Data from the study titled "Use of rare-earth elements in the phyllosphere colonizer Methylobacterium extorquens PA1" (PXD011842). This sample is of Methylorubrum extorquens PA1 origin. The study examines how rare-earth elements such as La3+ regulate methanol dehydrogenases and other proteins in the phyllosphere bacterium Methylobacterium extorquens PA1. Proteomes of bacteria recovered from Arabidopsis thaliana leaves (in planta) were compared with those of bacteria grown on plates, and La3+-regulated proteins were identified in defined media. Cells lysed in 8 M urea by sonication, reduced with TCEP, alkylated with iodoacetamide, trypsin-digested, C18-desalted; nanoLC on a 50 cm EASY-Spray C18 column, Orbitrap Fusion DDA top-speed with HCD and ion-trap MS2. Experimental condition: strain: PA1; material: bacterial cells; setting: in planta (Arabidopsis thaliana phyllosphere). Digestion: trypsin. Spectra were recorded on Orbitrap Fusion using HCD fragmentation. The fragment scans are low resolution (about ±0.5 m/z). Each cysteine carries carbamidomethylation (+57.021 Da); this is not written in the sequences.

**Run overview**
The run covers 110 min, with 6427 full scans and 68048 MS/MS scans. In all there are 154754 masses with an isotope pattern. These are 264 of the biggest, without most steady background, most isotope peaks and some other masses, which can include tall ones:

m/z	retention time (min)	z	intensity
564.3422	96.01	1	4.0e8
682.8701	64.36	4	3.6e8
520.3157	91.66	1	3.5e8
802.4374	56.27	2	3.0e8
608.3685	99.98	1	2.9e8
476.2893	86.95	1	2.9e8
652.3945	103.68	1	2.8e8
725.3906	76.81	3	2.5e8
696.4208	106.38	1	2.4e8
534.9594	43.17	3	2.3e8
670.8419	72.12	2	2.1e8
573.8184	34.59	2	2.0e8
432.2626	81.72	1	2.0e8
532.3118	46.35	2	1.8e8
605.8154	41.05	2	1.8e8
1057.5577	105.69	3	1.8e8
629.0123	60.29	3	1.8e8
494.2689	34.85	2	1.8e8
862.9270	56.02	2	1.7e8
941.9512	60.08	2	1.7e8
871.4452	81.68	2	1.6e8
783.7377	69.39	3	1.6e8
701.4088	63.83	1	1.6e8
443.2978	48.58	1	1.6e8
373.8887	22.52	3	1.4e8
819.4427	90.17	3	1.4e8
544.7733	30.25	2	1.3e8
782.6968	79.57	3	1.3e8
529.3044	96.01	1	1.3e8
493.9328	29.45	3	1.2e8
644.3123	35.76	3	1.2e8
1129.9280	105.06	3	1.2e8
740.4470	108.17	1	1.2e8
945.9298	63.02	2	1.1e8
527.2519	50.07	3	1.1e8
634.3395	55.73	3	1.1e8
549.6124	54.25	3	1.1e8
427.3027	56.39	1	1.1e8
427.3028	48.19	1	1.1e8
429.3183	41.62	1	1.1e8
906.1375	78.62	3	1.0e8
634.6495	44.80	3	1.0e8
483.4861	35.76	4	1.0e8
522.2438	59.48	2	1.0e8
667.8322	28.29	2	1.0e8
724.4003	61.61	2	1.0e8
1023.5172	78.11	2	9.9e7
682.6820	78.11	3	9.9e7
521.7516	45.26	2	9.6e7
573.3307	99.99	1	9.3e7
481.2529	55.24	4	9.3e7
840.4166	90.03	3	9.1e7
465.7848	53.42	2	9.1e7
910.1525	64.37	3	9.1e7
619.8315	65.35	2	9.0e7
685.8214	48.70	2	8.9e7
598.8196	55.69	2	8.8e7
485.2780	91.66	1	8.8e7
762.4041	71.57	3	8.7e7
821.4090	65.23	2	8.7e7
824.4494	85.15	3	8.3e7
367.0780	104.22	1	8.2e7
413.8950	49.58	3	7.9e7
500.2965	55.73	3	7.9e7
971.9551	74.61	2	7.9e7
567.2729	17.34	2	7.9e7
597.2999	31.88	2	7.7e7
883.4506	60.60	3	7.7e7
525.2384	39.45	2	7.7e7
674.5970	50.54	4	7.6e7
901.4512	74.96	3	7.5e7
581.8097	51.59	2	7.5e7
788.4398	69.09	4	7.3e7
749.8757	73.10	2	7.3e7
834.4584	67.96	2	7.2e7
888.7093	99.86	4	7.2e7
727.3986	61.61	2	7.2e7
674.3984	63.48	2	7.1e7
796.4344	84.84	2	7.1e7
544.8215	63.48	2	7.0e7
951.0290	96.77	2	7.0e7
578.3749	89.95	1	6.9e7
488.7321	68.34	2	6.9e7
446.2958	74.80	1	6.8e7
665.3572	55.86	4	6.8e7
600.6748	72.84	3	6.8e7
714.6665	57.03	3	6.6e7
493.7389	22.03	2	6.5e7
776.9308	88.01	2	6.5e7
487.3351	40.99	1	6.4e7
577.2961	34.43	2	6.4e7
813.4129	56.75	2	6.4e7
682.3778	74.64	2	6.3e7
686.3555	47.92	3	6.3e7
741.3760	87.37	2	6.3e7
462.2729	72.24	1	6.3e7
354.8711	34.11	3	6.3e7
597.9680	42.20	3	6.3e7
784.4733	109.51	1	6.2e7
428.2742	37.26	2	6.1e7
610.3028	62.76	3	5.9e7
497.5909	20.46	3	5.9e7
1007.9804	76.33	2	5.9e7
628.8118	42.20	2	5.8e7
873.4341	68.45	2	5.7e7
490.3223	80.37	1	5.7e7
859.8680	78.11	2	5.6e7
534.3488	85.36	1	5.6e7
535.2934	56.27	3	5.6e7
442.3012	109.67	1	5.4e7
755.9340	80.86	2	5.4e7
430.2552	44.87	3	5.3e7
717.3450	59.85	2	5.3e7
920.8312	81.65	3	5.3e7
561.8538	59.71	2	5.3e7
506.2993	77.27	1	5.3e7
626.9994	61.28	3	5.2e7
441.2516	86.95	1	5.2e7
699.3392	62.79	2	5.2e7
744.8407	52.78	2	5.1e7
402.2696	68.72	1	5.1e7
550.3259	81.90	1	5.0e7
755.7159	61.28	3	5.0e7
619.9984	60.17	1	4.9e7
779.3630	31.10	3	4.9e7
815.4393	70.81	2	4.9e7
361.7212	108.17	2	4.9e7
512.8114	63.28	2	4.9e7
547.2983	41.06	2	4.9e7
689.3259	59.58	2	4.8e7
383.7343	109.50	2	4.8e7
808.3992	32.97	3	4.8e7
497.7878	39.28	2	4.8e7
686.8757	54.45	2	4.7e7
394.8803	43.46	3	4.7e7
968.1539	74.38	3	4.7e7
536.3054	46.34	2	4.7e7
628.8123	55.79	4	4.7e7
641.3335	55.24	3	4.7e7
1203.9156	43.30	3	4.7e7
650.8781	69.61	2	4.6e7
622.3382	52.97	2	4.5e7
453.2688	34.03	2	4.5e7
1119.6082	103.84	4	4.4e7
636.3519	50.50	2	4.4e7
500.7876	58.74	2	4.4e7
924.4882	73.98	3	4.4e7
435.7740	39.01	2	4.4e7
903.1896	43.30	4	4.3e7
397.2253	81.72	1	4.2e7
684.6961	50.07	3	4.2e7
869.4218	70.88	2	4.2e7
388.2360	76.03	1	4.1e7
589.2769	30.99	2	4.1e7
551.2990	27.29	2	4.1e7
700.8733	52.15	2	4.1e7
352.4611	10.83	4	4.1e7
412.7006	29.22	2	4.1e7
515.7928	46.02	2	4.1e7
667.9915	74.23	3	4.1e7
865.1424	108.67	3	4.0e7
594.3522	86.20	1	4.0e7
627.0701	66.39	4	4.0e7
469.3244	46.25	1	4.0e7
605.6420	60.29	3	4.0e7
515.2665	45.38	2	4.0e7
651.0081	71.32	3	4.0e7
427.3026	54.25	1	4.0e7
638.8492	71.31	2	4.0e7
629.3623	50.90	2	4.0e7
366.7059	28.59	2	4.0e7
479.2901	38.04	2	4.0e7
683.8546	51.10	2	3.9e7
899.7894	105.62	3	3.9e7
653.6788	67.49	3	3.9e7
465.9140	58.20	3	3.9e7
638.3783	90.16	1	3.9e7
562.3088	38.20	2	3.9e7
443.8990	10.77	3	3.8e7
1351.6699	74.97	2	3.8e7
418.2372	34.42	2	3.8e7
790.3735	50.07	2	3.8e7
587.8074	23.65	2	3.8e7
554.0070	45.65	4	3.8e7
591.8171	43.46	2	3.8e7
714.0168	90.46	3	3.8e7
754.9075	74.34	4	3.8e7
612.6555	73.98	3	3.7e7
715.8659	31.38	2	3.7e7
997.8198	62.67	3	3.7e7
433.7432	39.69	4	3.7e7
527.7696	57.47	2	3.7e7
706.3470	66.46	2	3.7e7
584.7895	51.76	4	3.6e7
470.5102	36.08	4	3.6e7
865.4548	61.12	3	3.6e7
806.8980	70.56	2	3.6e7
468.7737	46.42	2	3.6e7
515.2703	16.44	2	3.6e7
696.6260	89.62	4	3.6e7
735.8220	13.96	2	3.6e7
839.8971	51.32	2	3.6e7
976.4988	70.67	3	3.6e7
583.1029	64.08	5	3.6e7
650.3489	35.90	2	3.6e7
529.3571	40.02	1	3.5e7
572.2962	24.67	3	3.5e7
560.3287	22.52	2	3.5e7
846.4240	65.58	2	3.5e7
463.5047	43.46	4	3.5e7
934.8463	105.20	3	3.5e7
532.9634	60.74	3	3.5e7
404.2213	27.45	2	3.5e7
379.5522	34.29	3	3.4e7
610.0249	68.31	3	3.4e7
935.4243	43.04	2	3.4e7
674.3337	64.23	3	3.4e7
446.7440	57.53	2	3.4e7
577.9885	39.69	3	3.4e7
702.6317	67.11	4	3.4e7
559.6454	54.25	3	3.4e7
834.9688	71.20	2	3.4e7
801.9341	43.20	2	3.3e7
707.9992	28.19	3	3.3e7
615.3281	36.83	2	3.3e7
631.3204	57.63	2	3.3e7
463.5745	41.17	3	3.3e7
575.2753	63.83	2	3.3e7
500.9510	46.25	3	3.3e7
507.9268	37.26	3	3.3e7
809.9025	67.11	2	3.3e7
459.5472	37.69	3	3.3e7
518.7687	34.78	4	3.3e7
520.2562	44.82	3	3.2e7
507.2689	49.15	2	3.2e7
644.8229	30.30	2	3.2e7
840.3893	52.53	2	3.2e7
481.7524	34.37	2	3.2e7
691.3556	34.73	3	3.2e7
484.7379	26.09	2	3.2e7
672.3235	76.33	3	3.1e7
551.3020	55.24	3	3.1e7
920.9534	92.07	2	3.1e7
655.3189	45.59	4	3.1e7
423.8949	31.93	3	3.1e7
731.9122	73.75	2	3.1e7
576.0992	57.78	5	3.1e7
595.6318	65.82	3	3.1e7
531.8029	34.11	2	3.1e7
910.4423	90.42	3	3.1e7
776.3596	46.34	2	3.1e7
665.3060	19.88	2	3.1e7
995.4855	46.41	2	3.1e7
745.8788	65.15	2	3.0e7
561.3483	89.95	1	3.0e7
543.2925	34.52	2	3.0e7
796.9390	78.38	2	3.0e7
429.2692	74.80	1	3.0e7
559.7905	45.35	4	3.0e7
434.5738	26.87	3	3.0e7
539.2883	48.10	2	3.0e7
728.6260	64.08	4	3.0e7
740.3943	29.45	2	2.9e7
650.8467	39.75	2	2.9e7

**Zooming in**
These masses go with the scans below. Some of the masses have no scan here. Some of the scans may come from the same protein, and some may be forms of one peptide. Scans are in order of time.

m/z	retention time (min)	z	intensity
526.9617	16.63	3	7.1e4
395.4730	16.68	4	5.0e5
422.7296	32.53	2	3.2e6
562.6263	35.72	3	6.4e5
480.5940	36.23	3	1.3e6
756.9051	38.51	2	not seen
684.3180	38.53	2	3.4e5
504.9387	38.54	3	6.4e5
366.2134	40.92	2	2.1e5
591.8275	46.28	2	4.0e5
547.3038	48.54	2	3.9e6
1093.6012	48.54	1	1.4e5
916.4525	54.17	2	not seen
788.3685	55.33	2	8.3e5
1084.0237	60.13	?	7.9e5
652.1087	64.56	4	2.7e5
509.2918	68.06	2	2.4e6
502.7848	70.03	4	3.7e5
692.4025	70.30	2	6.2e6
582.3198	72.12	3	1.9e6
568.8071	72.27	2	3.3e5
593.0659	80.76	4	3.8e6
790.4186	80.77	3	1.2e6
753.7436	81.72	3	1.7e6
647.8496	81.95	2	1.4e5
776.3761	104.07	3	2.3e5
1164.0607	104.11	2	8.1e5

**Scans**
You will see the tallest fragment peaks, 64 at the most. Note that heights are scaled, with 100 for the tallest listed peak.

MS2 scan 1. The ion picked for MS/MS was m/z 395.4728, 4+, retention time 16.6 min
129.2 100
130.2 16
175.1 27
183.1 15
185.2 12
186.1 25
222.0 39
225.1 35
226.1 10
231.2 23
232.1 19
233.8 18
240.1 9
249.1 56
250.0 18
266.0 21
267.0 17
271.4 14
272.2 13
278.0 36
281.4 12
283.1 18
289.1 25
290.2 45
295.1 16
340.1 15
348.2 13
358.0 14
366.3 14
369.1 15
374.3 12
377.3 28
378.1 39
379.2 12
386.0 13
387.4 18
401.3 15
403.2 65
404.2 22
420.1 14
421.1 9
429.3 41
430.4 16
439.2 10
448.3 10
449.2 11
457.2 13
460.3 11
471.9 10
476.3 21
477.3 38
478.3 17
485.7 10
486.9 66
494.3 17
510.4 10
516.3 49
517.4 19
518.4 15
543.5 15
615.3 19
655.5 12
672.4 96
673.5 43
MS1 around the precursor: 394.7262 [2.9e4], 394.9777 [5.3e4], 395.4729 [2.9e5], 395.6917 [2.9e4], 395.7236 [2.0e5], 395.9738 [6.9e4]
Identified fragments:
175.1,y1
249.1,b2-NH3
272.2,y2-NH3
289.1,y2
378.1,b3-NH3
379.2,b3-NH3 iso1
403.2,y3
404.2,y3 iso1
429.3,y8(2+)
486.9,y9(2+)
494.3,b4
516.3,y4
517.4,y4 iso1
543.5,y10(2+)
615.3,y5
672.4,y6
673.5,y6 iso1
Top candidate: KHEVIDGKGVLNNR
Match confidence: confident, 99%

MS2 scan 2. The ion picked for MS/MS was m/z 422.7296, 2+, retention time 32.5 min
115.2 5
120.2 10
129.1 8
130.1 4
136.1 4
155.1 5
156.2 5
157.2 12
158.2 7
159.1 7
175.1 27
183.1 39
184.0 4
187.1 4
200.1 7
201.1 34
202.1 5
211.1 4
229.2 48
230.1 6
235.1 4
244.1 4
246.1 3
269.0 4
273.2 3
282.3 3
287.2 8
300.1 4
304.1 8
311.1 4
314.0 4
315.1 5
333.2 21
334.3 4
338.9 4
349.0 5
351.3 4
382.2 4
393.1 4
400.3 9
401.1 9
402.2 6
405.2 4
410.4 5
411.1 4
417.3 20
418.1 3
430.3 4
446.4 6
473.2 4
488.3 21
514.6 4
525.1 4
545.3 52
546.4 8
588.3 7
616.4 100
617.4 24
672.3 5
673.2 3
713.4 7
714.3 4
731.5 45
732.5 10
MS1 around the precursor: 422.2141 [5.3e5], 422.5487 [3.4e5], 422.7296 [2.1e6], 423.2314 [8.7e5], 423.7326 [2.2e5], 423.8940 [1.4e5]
Identified fragments:
157.2,y1-H2O
175.1,y1
201.1,a2
211.1,b2-H2O
229.2,b2
287.2,y2-NH3
300.1,b3
304.1,y2
417.3,y3
488.3,y4
545.3,y5
546.4,y5 iso1
616.4,y6
617.4,y6 iso1
713.4,y7-H2O
731.5,y7
732.5,y7 iso1
Top candidate: LDAGALER
Match confidence: confident, 99%

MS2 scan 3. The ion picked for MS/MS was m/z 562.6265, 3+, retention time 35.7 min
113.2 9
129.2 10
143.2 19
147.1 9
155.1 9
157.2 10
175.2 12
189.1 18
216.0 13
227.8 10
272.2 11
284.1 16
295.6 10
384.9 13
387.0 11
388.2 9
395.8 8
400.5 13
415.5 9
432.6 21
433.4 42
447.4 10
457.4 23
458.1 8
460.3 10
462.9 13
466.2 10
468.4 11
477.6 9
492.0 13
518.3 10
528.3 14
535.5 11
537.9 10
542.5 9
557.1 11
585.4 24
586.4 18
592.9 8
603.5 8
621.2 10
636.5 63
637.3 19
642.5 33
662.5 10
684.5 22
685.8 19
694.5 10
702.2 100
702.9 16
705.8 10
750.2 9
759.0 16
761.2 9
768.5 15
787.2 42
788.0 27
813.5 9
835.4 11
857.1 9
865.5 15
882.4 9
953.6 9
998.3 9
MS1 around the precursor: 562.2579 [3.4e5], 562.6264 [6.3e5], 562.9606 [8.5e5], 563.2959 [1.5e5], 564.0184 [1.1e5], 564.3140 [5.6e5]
Identified fragments:
143.2,a2
157.2,y1-H2O
175.2,y1
272.2,y2
415.5,b4
457.4,y5
528.3,y10(2+)
542.5,b10-H2O(2+)
585.4,y6
592.9,y11(2+)
636.5,y12(2+)
684.5,y7
702.2,y13(2+)
787.2,y15(2+)
Top candidate: LGIMSENEKVQAGGPR
Match confidence: confident, 99%

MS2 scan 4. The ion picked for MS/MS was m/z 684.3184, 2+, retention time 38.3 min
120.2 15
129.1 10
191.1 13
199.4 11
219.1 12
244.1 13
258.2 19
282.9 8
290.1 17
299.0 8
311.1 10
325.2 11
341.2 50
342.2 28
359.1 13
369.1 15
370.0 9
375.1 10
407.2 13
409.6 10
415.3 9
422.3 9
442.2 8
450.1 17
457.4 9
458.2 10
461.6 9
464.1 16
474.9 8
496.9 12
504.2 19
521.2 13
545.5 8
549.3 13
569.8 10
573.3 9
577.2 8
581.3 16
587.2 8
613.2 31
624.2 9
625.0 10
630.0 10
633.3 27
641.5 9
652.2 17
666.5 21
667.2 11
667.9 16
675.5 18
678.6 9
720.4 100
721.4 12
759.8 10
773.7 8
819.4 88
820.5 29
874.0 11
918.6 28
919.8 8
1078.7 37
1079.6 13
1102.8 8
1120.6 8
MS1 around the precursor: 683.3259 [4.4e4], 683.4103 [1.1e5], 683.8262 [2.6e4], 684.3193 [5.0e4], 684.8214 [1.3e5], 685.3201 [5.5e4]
Identified fragments:
290.1,b3
422.3,a4
450.1,b4
504.2,y4
521.2,a5
549.3,b5
613.2,y10(2+)
633.3,y5
675.5,precursor-H2O(2+)
720.4,y6
721.4,y6 iso1
819.4,y7
820.5,y7 iso1
918.6,y8
919.8,y8 iso1
1078.7,y9
1079.6,y9 iso1
Top candidate: AAM[Oxidation]CVVSEELSR
Match confidence: confident, 99%

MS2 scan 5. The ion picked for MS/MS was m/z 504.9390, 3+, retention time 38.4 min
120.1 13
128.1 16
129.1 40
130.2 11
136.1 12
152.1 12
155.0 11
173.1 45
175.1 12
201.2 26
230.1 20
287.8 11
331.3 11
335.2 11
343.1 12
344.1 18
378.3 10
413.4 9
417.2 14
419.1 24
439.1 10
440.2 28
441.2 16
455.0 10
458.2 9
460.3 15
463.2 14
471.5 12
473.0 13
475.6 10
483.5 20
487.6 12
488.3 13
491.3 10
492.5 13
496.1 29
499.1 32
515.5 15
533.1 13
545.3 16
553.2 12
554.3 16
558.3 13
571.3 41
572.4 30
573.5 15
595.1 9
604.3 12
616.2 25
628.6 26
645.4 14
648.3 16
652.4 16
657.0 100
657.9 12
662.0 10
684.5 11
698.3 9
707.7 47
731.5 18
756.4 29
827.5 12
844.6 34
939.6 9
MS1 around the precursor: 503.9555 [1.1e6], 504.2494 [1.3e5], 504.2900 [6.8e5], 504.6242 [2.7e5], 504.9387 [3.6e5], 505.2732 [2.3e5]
Relative to scan 2, this peptide measures about 668.35 Da heavier. The peaks in common include that scan's y1, y3, y4, y5, y6 and y7.
Identified fragments:
173.1,a2
175.1,y1
201.2,b2
335.2,b7(2+)
417.2,y3
488.3,y4
499.1,precursor-H2O(3+)
515.5,y10(2+)
545.3,y5
616.2,y6
628.6,y12(2+)
657.0,y13(2+)
707.7,y14(2+)
731.5,y7
844.6,y8
Top candidate: VTGPEGKLDAGALER
Match confidence: confident, 99%

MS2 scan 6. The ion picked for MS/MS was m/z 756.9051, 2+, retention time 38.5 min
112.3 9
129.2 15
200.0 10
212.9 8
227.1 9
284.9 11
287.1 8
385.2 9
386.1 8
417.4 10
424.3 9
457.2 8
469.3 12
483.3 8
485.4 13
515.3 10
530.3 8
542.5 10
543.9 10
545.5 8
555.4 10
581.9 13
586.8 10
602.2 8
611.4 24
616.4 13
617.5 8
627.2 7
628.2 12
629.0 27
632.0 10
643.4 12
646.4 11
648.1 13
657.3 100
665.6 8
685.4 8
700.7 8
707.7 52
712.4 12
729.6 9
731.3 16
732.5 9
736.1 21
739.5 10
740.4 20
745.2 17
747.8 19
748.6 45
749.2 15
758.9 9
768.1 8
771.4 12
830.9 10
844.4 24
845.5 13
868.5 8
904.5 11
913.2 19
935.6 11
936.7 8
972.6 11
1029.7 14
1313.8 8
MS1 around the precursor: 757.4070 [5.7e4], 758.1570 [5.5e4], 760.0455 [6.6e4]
Same neutral mass as scan 5, at another charge and at about the same time. Shared peaks include scan 5's y3, y5, y6, y7, y8, y10(2+), y13(2+) and y14(2+).
Identified fragments:
287.1,y2-NH3
417.4,y3
515.3,y10(2+)
545.5,y5
616.4,y6
657.3,y13(2+)
707.7,y14(2+)
731.3,y7
747.8,precursor-H2O(2+)
844.4,y8
845.5,y8 iso1
972.6,y9
1029.7,y10
Top candidate: VTGPEGKLDAGALER
Match confidence: confident, 99%

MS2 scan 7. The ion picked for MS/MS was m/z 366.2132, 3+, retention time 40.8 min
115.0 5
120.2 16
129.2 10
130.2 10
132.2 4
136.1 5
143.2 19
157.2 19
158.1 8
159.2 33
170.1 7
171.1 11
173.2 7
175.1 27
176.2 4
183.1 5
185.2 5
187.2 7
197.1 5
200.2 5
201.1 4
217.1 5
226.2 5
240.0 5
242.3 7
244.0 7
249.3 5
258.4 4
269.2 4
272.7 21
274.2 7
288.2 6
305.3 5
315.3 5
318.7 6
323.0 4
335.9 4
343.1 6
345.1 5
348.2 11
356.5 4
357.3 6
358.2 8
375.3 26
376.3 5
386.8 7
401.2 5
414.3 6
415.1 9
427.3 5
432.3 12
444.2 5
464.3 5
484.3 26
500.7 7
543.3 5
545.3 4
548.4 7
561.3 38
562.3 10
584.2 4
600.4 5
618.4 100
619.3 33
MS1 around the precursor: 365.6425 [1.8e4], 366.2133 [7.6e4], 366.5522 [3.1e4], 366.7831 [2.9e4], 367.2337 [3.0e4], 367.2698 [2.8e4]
Identified fragments: no ion series assigned
Top candidate: unknown

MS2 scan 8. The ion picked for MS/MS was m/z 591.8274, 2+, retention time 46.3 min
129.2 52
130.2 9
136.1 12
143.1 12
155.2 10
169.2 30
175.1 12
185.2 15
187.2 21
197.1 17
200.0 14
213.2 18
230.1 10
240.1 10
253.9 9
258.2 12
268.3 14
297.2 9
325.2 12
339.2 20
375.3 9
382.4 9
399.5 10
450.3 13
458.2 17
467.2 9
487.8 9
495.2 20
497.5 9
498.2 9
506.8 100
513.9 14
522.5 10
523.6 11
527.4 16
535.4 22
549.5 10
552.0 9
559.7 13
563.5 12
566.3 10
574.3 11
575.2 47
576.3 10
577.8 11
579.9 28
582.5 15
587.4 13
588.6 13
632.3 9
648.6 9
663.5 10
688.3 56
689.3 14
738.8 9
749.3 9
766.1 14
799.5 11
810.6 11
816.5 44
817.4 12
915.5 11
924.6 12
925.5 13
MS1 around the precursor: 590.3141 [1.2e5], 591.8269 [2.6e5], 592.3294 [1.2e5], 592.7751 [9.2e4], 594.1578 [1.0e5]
Identified fragments:
143.1,a2
175.1,y1
240.1,a3
268.3,b3
339.2,a4
375.3,y3
458.2,y8(2+)
495.2,b5
506.8,y9(2+)
535.4,y10(2+)
575.2,y5
576.3,y5 iso1
688.3,y6
689.3,y6 iso1
816.5,y7
817.4,y7 iso1
915.5,y8
Top candidate: LGPVQIEAAER
Match confidence: confident, 99%

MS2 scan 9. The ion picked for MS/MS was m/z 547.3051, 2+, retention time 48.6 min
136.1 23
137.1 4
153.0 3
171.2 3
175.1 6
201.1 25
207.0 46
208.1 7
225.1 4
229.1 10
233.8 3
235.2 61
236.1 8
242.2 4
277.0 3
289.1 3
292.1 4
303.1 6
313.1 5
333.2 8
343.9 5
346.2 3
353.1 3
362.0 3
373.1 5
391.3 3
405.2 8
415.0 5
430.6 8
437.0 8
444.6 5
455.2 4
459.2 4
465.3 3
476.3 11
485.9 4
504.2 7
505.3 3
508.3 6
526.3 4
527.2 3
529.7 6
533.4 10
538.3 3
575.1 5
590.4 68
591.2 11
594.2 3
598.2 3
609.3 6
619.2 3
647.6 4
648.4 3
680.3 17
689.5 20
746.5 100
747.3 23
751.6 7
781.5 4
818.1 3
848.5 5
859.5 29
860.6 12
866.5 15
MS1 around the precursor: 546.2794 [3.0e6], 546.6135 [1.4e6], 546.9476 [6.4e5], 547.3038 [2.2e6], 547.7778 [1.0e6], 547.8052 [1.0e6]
Identified fragments:
136.1,imm. Y
175.1,y1
207.0,a2
235.2,b2
333.2,y3
405.2,b4
430.6,y9(2+)
476.3,a5
533.4,y5
590.4,y6
591.2,y6 iso1
648.4,b7
689.5,y7
746.5,y8
747.3,y8 iso1
859.5,y9
860.6,y9 iso1
Top candidate: AYIGVGSLGTR
Match confidence: confident, 99%

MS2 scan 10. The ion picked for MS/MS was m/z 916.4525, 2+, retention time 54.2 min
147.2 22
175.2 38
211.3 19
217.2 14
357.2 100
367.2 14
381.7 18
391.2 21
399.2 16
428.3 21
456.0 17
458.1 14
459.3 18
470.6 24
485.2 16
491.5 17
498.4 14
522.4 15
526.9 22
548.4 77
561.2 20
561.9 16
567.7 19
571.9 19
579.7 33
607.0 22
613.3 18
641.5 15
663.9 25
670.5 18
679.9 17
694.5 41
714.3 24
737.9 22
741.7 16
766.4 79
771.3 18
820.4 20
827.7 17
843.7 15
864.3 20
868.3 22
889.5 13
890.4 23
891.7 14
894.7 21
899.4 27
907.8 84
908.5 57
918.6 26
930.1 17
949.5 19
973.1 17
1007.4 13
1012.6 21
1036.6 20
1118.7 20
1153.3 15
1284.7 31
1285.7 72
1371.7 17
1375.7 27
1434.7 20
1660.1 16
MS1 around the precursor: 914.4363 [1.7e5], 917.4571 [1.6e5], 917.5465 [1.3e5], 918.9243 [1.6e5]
Identified fragments:
175.2,y1
399.2,b4
548.4,y4
907.8,precursor-H2O(2+)
1284.7,b13
Top candidate: GANRPTAEASLTDMLER
Match confidence: fairly confident, 90%

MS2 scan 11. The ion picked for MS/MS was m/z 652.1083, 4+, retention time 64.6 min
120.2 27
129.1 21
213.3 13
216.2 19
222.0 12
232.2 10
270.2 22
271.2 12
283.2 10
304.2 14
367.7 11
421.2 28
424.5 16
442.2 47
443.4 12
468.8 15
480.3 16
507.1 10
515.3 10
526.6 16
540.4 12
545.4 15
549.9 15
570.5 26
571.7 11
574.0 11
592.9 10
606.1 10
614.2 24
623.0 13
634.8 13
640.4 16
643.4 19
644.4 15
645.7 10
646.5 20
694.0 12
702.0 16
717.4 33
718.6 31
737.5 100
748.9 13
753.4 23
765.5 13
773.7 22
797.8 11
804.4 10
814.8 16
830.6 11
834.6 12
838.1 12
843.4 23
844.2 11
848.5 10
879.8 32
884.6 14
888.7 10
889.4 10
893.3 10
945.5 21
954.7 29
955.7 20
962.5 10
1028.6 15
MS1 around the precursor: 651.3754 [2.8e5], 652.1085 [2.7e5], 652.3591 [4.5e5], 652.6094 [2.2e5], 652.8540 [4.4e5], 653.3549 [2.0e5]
Identified fragments:
120.2,imm. F
232.2,y2
270.2,b3-NH3
442.2,y4
443.4,y4 iso1
526.6,b10(2+)
570.5,y5 or b6
717.4,y6
773.7,b16(2+)
830.6,y7
838.1,b17(2+)
879.8,b18-H2O(2+)
888.7,b18(2+)
954.7,b9
955.7,b9 iso1
Top candidate: GKTVAIRLDPPPEGGGETLFQPIGR
Match confidence: fairly confident, 90%

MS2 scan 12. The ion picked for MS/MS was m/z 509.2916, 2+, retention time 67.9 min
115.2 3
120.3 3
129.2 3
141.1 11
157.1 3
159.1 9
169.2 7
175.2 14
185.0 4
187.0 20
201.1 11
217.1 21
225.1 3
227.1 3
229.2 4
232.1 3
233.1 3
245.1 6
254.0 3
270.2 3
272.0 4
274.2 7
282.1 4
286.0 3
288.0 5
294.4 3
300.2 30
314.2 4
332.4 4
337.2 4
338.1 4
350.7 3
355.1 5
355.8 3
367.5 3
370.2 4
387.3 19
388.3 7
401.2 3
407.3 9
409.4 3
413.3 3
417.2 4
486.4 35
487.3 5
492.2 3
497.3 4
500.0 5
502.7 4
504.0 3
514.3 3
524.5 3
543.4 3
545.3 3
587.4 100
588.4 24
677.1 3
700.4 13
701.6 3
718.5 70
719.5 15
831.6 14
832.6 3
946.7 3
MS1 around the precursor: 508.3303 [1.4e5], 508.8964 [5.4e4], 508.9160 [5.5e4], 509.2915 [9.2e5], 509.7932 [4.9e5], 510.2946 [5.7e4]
Identified fragments:
157.1,y1-H2O
159.1,a2
175.2,y1
187.0,b2
274.2,y2
300.2,b3
387.3,y3
407.3,y7-H2O(2+)
413.3,b4-H2O
486.4,y4
487.3,y4 iso1
514.3,b5-H2O
587.4,y5
588.4,y5 iso1
700.4,y6-H2O
701.6,y6-H2O iso1
718.5,y6
719.5,y6 iso1
831.6,y7
832.6,y7 iso1
Top candidate: ADIMTVLVR
Match confidence: confident, 99%

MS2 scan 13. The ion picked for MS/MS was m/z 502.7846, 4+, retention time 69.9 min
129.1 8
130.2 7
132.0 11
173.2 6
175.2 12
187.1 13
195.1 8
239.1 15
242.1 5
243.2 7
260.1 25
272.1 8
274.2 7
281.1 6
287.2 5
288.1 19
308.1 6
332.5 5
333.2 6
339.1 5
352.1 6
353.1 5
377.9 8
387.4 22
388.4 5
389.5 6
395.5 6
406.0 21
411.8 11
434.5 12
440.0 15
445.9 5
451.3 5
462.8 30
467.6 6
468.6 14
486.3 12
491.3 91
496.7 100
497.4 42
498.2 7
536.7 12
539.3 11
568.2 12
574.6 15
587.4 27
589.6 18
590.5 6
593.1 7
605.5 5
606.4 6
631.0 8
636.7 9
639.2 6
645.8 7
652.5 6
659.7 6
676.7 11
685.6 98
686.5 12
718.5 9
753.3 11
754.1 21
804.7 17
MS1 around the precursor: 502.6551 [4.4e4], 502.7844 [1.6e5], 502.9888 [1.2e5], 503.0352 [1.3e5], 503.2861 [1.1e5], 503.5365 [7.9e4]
Relative to scan 12, this peptide measures about 990.54 Da heavier. Shared peaks include that scan's y1, y2, y3, y4, y5 and y6.
Identified fragments:
175.2,y1
260.1,a2
274.2,y2
288.1,b2
387.4,y3
388.4,y3 iso1
486.3,y4
496.7,b8(2+)
536.7,y14(3+)
574.6,y15(3+)
587.4,y5
589.6,b10(2+)
645.8,b11(2+)
685.6,y12(2+)
718.5,y6
754.1,y13(2+)
804.7,y14(2+)
Top candidate: TWITHPVRADIMTVLVR
Match confidence: confident, 99%

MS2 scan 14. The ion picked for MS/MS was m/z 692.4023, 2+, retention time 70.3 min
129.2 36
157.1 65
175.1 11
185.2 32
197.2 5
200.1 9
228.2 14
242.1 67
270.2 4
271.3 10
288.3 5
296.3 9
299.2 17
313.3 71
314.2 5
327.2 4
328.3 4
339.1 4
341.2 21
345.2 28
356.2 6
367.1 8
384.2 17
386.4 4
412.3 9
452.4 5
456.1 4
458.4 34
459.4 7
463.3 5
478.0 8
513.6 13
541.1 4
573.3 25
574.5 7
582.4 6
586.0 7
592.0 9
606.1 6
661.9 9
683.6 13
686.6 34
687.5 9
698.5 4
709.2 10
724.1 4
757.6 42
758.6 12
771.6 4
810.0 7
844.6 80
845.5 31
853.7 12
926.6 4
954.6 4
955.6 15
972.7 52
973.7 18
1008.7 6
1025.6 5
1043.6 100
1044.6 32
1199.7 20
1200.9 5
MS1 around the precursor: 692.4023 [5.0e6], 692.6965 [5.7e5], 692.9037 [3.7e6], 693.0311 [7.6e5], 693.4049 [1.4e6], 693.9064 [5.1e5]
Identified fragments:
157.1,a2 or y1-H2O
175.1,y1
185.2,b2
242.1,b3
270.2,y2-H2O
271.3,y2-NH3
288.3,y2
313.3,a4
327.2,y3-H2O
328.3,y3-NH3
341.2,b4
345.2,y3
384.2,a5
412.3,b5
458.4,y4
459.4,y4 iso1
478.0,y9-H2O(2+)
513.6,y10-H2O(2+)
573.3,y5
574.5,y5 iso1
683.6,precursor-H2O(2+)
686.6,y6
687.5,y6 iso1
698.5,b8
757.6,y7
758.6,y7 iso1
844.6,y8
845.5,y8 iso1
926.6,b10
954.6,y9-H2O
955.6,y9-NH3
972.7,y9
973.7,y9 iso1
1025.6,y10-H2O
1043.6,y10
1044.6,y10 iso1
1199.7,y12
1200.9,y12 iso1
Top candidate: AIGVAQSALDIGLR
Match confidence: confident, 99%

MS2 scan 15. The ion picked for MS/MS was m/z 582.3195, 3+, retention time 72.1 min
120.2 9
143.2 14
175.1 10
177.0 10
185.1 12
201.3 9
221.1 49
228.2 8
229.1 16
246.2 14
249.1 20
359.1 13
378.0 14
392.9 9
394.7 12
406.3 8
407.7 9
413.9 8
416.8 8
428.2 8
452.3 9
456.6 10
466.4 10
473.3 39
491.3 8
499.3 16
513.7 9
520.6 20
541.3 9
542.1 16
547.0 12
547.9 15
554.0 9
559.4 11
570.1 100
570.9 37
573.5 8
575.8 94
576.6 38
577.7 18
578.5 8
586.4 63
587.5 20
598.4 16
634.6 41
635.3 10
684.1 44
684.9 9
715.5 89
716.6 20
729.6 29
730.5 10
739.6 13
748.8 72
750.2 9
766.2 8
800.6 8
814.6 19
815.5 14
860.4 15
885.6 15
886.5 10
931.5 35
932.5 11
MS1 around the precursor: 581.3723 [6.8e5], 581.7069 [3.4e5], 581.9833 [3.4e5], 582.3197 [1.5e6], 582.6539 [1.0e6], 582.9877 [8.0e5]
Identified fragments:
143.2,a2
175.1,y1
228.2,y2-H2O
246.2,y2
466.4,b9(2+)
473.3,y4
499.3,a5
576.6,precursor-H2O(3+)
586.4,y5
587.5,y5 iso1
598.4,b6
715.5,y6
716.6,y6 iso1
729.6,b7
814.6,y7
860.4,b8
885.6,y8
886.5,y8 iso1
931.5,b9
932.5,b9 iso1
Top candidate: VADKLAMMAVEINIAR
Match confidence: confident, 99%

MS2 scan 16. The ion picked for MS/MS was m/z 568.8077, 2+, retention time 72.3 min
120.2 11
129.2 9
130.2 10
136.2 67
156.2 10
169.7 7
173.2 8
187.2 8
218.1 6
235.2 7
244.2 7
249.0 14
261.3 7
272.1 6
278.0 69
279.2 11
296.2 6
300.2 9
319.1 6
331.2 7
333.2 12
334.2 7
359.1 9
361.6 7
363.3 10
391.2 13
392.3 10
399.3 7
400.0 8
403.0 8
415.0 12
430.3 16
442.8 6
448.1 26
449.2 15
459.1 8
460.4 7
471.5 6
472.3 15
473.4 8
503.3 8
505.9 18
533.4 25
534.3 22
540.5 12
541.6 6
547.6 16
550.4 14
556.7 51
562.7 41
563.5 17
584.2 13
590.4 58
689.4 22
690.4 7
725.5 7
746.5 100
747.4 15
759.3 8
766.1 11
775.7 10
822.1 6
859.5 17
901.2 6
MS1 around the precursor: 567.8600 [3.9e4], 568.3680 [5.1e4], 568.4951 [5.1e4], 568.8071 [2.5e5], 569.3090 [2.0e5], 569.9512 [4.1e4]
Relative to scan 9, the neutral mass is about 43.01 Da heavier. Recurring here: scan 9's y3, y5, y6, y7, y8 and y9. Moved by the same mass: that scan's b2 to 278.0, b4 to 448.1.
Identified fragments:
136.2,imm. Y
278.0,b2
333.2,y3
363.3,a3
391.2,b3
430.3,b4-H2O or y9(2+)
448.1,b4
533.4,y5
590.4,y6
689.4,y7
690.4,y7 iso1
746.5,y8
747.4,y8 iso1
859.5,y9
Top candidate: [Carbamyl]-AYIGVGSLGTR
Match confidence: fairly confident, 85%
Lower-ranked matches: other, doubtful, 15%

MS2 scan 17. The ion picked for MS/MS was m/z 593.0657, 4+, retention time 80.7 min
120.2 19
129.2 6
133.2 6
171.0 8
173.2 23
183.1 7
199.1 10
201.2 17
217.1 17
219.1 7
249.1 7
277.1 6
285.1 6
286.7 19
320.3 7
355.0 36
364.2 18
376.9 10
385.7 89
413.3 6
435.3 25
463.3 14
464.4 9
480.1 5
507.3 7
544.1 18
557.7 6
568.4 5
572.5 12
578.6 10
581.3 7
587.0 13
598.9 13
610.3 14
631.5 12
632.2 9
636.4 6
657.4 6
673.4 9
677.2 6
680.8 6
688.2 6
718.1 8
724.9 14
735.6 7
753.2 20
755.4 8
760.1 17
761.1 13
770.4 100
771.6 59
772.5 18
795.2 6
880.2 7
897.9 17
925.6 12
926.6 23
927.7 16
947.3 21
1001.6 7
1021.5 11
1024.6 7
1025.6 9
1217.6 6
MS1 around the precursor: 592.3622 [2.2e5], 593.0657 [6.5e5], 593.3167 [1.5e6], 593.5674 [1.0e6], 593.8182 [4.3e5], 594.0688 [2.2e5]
Identified fragments:
120.2,imm. F
173.2,a2
183.1,b2-H2O
201.2,b2
286.7,y4(2+)
385.7,y10(3+) or y6(2+)
435.3,y3
507.3,y13(3+)
572.5,y4
598.9,y15(3+)
673.4,y5
680.8,y17(3+)
760.1,y13(2+)
770.4,y6
771.6,y6 iso1
897.9,y15(2+)
926.6,y8
927.7,y8 iso1
947.3,y16(2+)
Top candidate: ISEFVFQHLNDIGVPTHFIR
Match confidence: confident, 99%

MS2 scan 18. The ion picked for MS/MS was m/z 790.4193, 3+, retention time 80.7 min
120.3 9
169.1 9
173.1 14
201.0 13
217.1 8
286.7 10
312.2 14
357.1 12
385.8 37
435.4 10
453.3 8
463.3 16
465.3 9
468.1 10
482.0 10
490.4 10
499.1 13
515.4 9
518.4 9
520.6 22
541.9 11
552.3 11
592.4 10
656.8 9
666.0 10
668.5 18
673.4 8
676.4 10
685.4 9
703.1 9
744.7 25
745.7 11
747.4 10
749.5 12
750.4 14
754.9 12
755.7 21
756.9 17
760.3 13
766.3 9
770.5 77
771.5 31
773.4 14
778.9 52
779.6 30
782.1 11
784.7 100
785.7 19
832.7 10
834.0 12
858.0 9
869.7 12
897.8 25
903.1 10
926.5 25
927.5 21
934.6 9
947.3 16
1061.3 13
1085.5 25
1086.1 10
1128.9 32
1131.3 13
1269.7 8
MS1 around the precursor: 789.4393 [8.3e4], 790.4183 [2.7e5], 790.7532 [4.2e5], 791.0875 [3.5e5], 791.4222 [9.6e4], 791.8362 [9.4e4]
Same neutral mass as scan 17, in a different charge state and at about the same time. Shared peaks include scan 17's b2, y4(2+), y5, y6, y8, y13(2+), y15(2+) and y16(2+).
Identified fragments:
120.3,imm. F
173.1,a2
201.0,b2
286.7,y4(2+)
312.2,b3-H2O
385.8,y10(3+) or y6(2+)
435.4,y3 or y7(2+)
656.8,b11-H2O(2+)
666.0,b11(2+)
673.4,y5
760.3,y13(2+)
770.5,y6
771.5,y6 iso1
784.7,precursor-H2O(3+)
869.7,y7
897.8,y15(2+)
926.5,y8
947.3,y16(2+)
1085.5,y18(2+)
1128.9,y19(2+)
Top candidate: ISEFVFQHLNDIGVPTHFIR
Match confidence: confident, 99%

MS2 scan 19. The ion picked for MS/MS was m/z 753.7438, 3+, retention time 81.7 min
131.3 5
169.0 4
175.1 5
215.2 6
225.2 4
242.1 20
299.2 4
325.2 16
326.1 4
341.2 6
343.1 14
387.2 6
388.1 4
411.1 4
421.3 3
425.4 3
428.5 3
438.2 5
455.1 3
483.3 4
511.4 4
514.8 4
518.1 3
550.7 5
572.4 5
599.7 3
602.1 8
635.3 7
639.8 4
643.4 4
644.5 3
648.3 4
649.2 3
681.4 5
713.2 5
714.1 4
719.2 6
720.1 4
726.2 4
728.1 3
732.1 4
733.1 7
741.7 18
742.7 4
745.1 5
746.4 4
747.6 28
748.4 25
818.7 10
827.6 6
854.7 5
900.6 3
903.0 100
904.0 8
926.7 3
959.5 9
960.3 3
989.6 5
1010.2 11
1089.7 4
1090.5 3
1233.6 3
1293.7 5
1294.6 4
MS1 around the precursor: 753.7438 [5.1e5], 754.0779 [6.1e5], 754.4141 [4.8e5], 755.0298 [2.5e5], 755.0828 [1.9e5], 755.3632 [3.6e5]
Identified fragments:
175.1,y1
225.2,b2-NH3
242.1,b2
325.2,b3-H2O
343.1,b3
387.2,y3
438.2,b4-H2O
572.4,y5
643.4,y6
681.4,b7
747.6,precursor-H2O(3+)
818.7,y16(2+)
827.6,y8
926.7,y9
1089.7,y10
1090.5,y10 iso1
1293.7,y12
1294.6,y12 iso1
Top candidate: LQTLPAGDGLGFYVALAGKPDR
Match confidence: confident, 99%

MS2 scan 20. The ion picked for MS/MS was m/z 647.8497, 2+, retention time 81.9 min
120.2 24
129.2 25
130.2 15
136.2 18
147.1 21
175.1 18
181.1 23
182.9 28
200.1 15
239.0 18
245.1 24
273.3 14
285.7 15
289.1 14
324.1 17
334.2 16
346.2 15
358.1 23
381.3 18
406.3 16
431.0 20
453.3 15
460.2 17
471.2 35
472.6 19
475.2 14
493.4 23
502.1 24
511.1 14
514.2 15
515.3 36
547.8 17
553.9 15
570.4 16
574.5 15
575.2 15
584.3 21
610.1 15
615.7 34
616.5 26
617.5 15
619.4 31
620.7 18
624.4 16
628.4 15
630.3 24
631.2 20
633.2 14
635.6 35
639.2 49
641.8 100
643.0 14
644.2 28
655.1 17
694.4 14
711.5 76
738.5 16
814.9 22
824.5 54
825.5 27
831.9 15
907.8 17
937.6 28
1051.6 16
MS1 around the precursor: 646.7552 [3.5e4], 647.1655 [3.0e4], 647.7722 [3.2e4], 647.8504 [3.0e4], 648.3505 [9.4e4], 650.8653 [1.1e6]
Identified fragments:
129.2,y1-H2O
147.1,y1
245.1,b2
346.2,y3
358.1,b3
453.3,b4-H2O
471.2,b4
475.2,y4-H2O
493.4,y4
574.5,y10(2+)
584.3,b5
624.4,y5
639.2,precursor-H2O(2+)
711.5,y6
824.5,y7
825.5,y7 iso1
937.6,y8
Top candidate: M[Oxidation]PLLLSMFAQK
Match confidence: confident, 99%

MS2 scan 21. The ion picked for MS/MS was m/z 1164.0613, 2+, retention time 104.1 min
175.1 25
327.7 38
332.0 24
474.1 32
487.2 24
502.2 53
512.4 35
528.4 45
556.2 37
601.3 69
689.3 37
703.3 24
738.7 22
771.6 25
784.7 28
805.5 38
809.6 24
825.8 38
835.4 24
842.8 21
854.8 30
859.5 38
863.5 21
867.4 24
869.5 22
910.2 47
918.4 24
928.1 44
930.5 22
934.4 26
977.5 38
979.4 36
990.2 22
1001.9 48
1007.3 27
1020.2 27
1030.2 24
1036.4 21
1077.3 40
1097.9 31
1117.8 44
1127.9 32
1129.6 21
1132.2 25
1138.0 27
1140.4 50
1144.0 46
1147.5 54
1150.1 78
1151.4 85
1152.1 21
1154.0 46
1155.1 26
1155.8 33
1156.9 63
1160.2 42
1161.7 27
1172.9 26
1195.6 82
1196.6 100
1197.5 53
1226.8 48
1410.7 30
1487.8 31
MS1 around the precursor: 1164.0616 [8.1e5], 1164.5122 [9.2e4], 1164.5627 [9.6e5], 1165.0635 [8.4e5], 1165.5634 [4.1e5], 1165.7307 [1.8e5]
Identified fragments:
175.1,a2
332.0,b3
502.2,b5
601.3,b6
805.5,b8
918.4,b9
1195.6,y11
1487.8,b14
Top candidate: MAELGVFGITIPEEYGGMGMPK
Match confidence: tentative, 45%
Lower-ranked matches: MAELGVFGLTIPEEYGGMGMPK, tentative, 45%

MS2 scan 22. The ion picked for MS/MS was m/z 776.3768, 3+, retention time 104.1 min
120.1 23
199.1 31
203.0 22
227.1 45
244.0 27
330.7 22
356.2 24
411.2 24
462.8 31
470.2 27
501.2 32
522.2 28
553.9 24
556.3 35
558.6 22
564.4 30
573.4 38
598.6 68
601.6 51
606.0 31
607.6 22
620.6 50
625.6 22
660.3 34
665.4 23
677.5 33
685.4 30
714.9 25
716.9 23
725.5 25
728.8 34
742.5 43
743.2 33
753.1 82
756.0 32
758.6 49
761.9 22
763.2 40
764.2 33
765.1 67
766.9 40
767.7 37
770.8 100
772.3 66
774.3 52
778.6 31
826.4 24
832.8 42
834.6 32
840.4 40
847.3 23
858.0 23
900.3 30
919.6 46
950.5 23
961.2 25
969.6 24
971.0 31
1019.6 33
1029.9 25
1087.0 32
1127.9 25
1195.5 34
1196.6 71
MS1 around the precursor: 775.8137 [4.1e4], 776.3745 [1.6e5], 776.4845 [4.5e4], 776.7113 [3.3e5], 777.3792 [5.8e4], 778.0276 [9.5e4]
Identified fragments:
120.1,imm. F
203.0,b2
598.6,y11(2+)
677.5,y7
761.9,y14(2+)
770.8,precursor-H2O(3+)
826.4,b15(2+)
840.4,y8
969.6,y9
1019.6,b10
1195.5,y11
Top candidate: MAELGVFGITIPEEYGGMGMPK
Match confidence: tentative, 45%
Lower-ranked matches: MAELGVFGLTIPEEYGGMGMPK, tentative, 45%

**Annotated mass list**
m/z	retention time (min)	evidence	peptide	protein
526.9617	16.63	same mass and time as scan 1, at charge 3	KHEVIDGKGVLNNR	purC
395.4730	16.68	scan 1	KHEVIDGKGVLNNR	purC
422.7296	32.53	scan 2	LDAGALER	Acyl-CoA dehydrogenase family protein (A0AAX3WN27)
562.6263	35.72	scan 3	LGIMSENEKVQAGGPR	purC
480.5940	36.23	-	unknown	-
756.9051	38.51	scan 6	VTGPEGKLDAGALER	Acyl-CoA dehydrogenase family protein (A0AAX3WN27)
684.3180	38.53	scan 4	AAM[Oxidation]CVVSEELSR	Acyl-CoA dehydrogenase family protein (A0AAX3WN27)
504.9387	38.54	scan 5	VTGPEGKLDAGALER	Acyl-CoA dehydrogenase family protein (A0AAX3WN27)
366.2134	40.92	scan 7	unknown	-
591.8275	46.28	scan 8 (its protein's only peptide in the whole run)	LGPVQIEAAER	Metallophosphoesterase (A0AAX3WBZ2) (rests on one peptide)
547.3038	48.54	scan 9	AYIGVGSLGTR	Acyl-CoA dehydrogenase family protein (A0AAX3WN27)
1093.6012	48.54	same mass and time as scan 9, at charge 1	AYIGVGSLGTR	Acyl-CoA dehydrogenase family protein (A0AAX3WN27)
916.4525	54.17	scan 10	GANRPTAEASLTDMLER	Uncharacterized protein (A0A1S1P3Z5)
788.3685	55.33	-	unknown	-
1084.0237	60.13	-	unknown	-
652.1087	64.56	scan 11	GKTVAIRLDPPPEGGGETLFQPIGR	Uncharacterized protein (A0A1S1P3Z5)
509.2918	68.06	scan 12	ADIMTVLVR	Acyl-CoA dehydrogenase family protein (A0AAX3WN27)
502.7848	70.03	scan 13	TWITHPVRADIMTVLVR	Acyl-CoA dehydrogenase family protein (A0AAX3WN27)
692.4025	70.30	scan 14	AIGVAQSALDIGLR	Acyl-CoA dehydrogenase family protein (A0AAX3WN27)
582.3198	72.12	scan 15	VADKLAMMAVEINIAR	Acyl-CoA dehydrogenase family protein (A0AAX3WN27)
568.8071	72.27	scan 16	[Carbamyl]-AYIGVGSLGTR	Acyl-CoA dehydrogenase family protein (A0AAX3WN27)
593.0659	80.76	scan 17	ISEFVFQHLNDIGVPTHFIR	purC
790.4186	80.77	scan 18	ISEFVFQHLNDIGVPTHFIR	purC
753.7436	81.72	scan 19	LQTLPAGDGLGFYVALAGKPDR	Uncharacterized protein (A0A1S1P3Z5)
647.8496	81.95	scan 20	M[Oxidation]PLLLSMFAQK	Polyhydroxyalkanoic acid synthase (A0A1S1P722)
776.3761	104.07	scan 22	MAELGVFGITIPEEYGGMGMPK (I or L uncertain)	Acyl-CoA dehydrogenase family protein (A0AAX3WN27)
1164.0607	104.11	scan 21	MAELGVFGITIPEEYGGMGMPK (I or L uncertain)	Acyl-CoA dehydrogenase family protein (A0AAX3WN27)

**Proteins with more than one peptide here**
- Scans 1, 3, 17 and 18: 3 peptides of Phosphoribosylaminoimidazole-succinocarboxamide synthase (purC, B7L1X6, Methylorubrum extorquens). These scans cover residues 49-82 and 246-261 of its 264 residues.
- Scans 2, 4, 5, 6, 9, 12, 13, 14, 15, 16, 21 and 22: 9 peptides of Acyl-CoA dehydrogenase family protein (KEC54_12600, A0AAX3WN27, Methylorubrum extorquens). These scans cover residues 42-56, 218-262, 327-343, 432-445 and 463-478 of its 562 residues.
- Scans 10, 11 and 19: 3 peptides of Uncharacterized protein (BK022_15125, A0A1S1P3Z5, Methylorubrum extorquens). These scans cover residues 29-45, 51-75 and 89-110 of its 113 residues.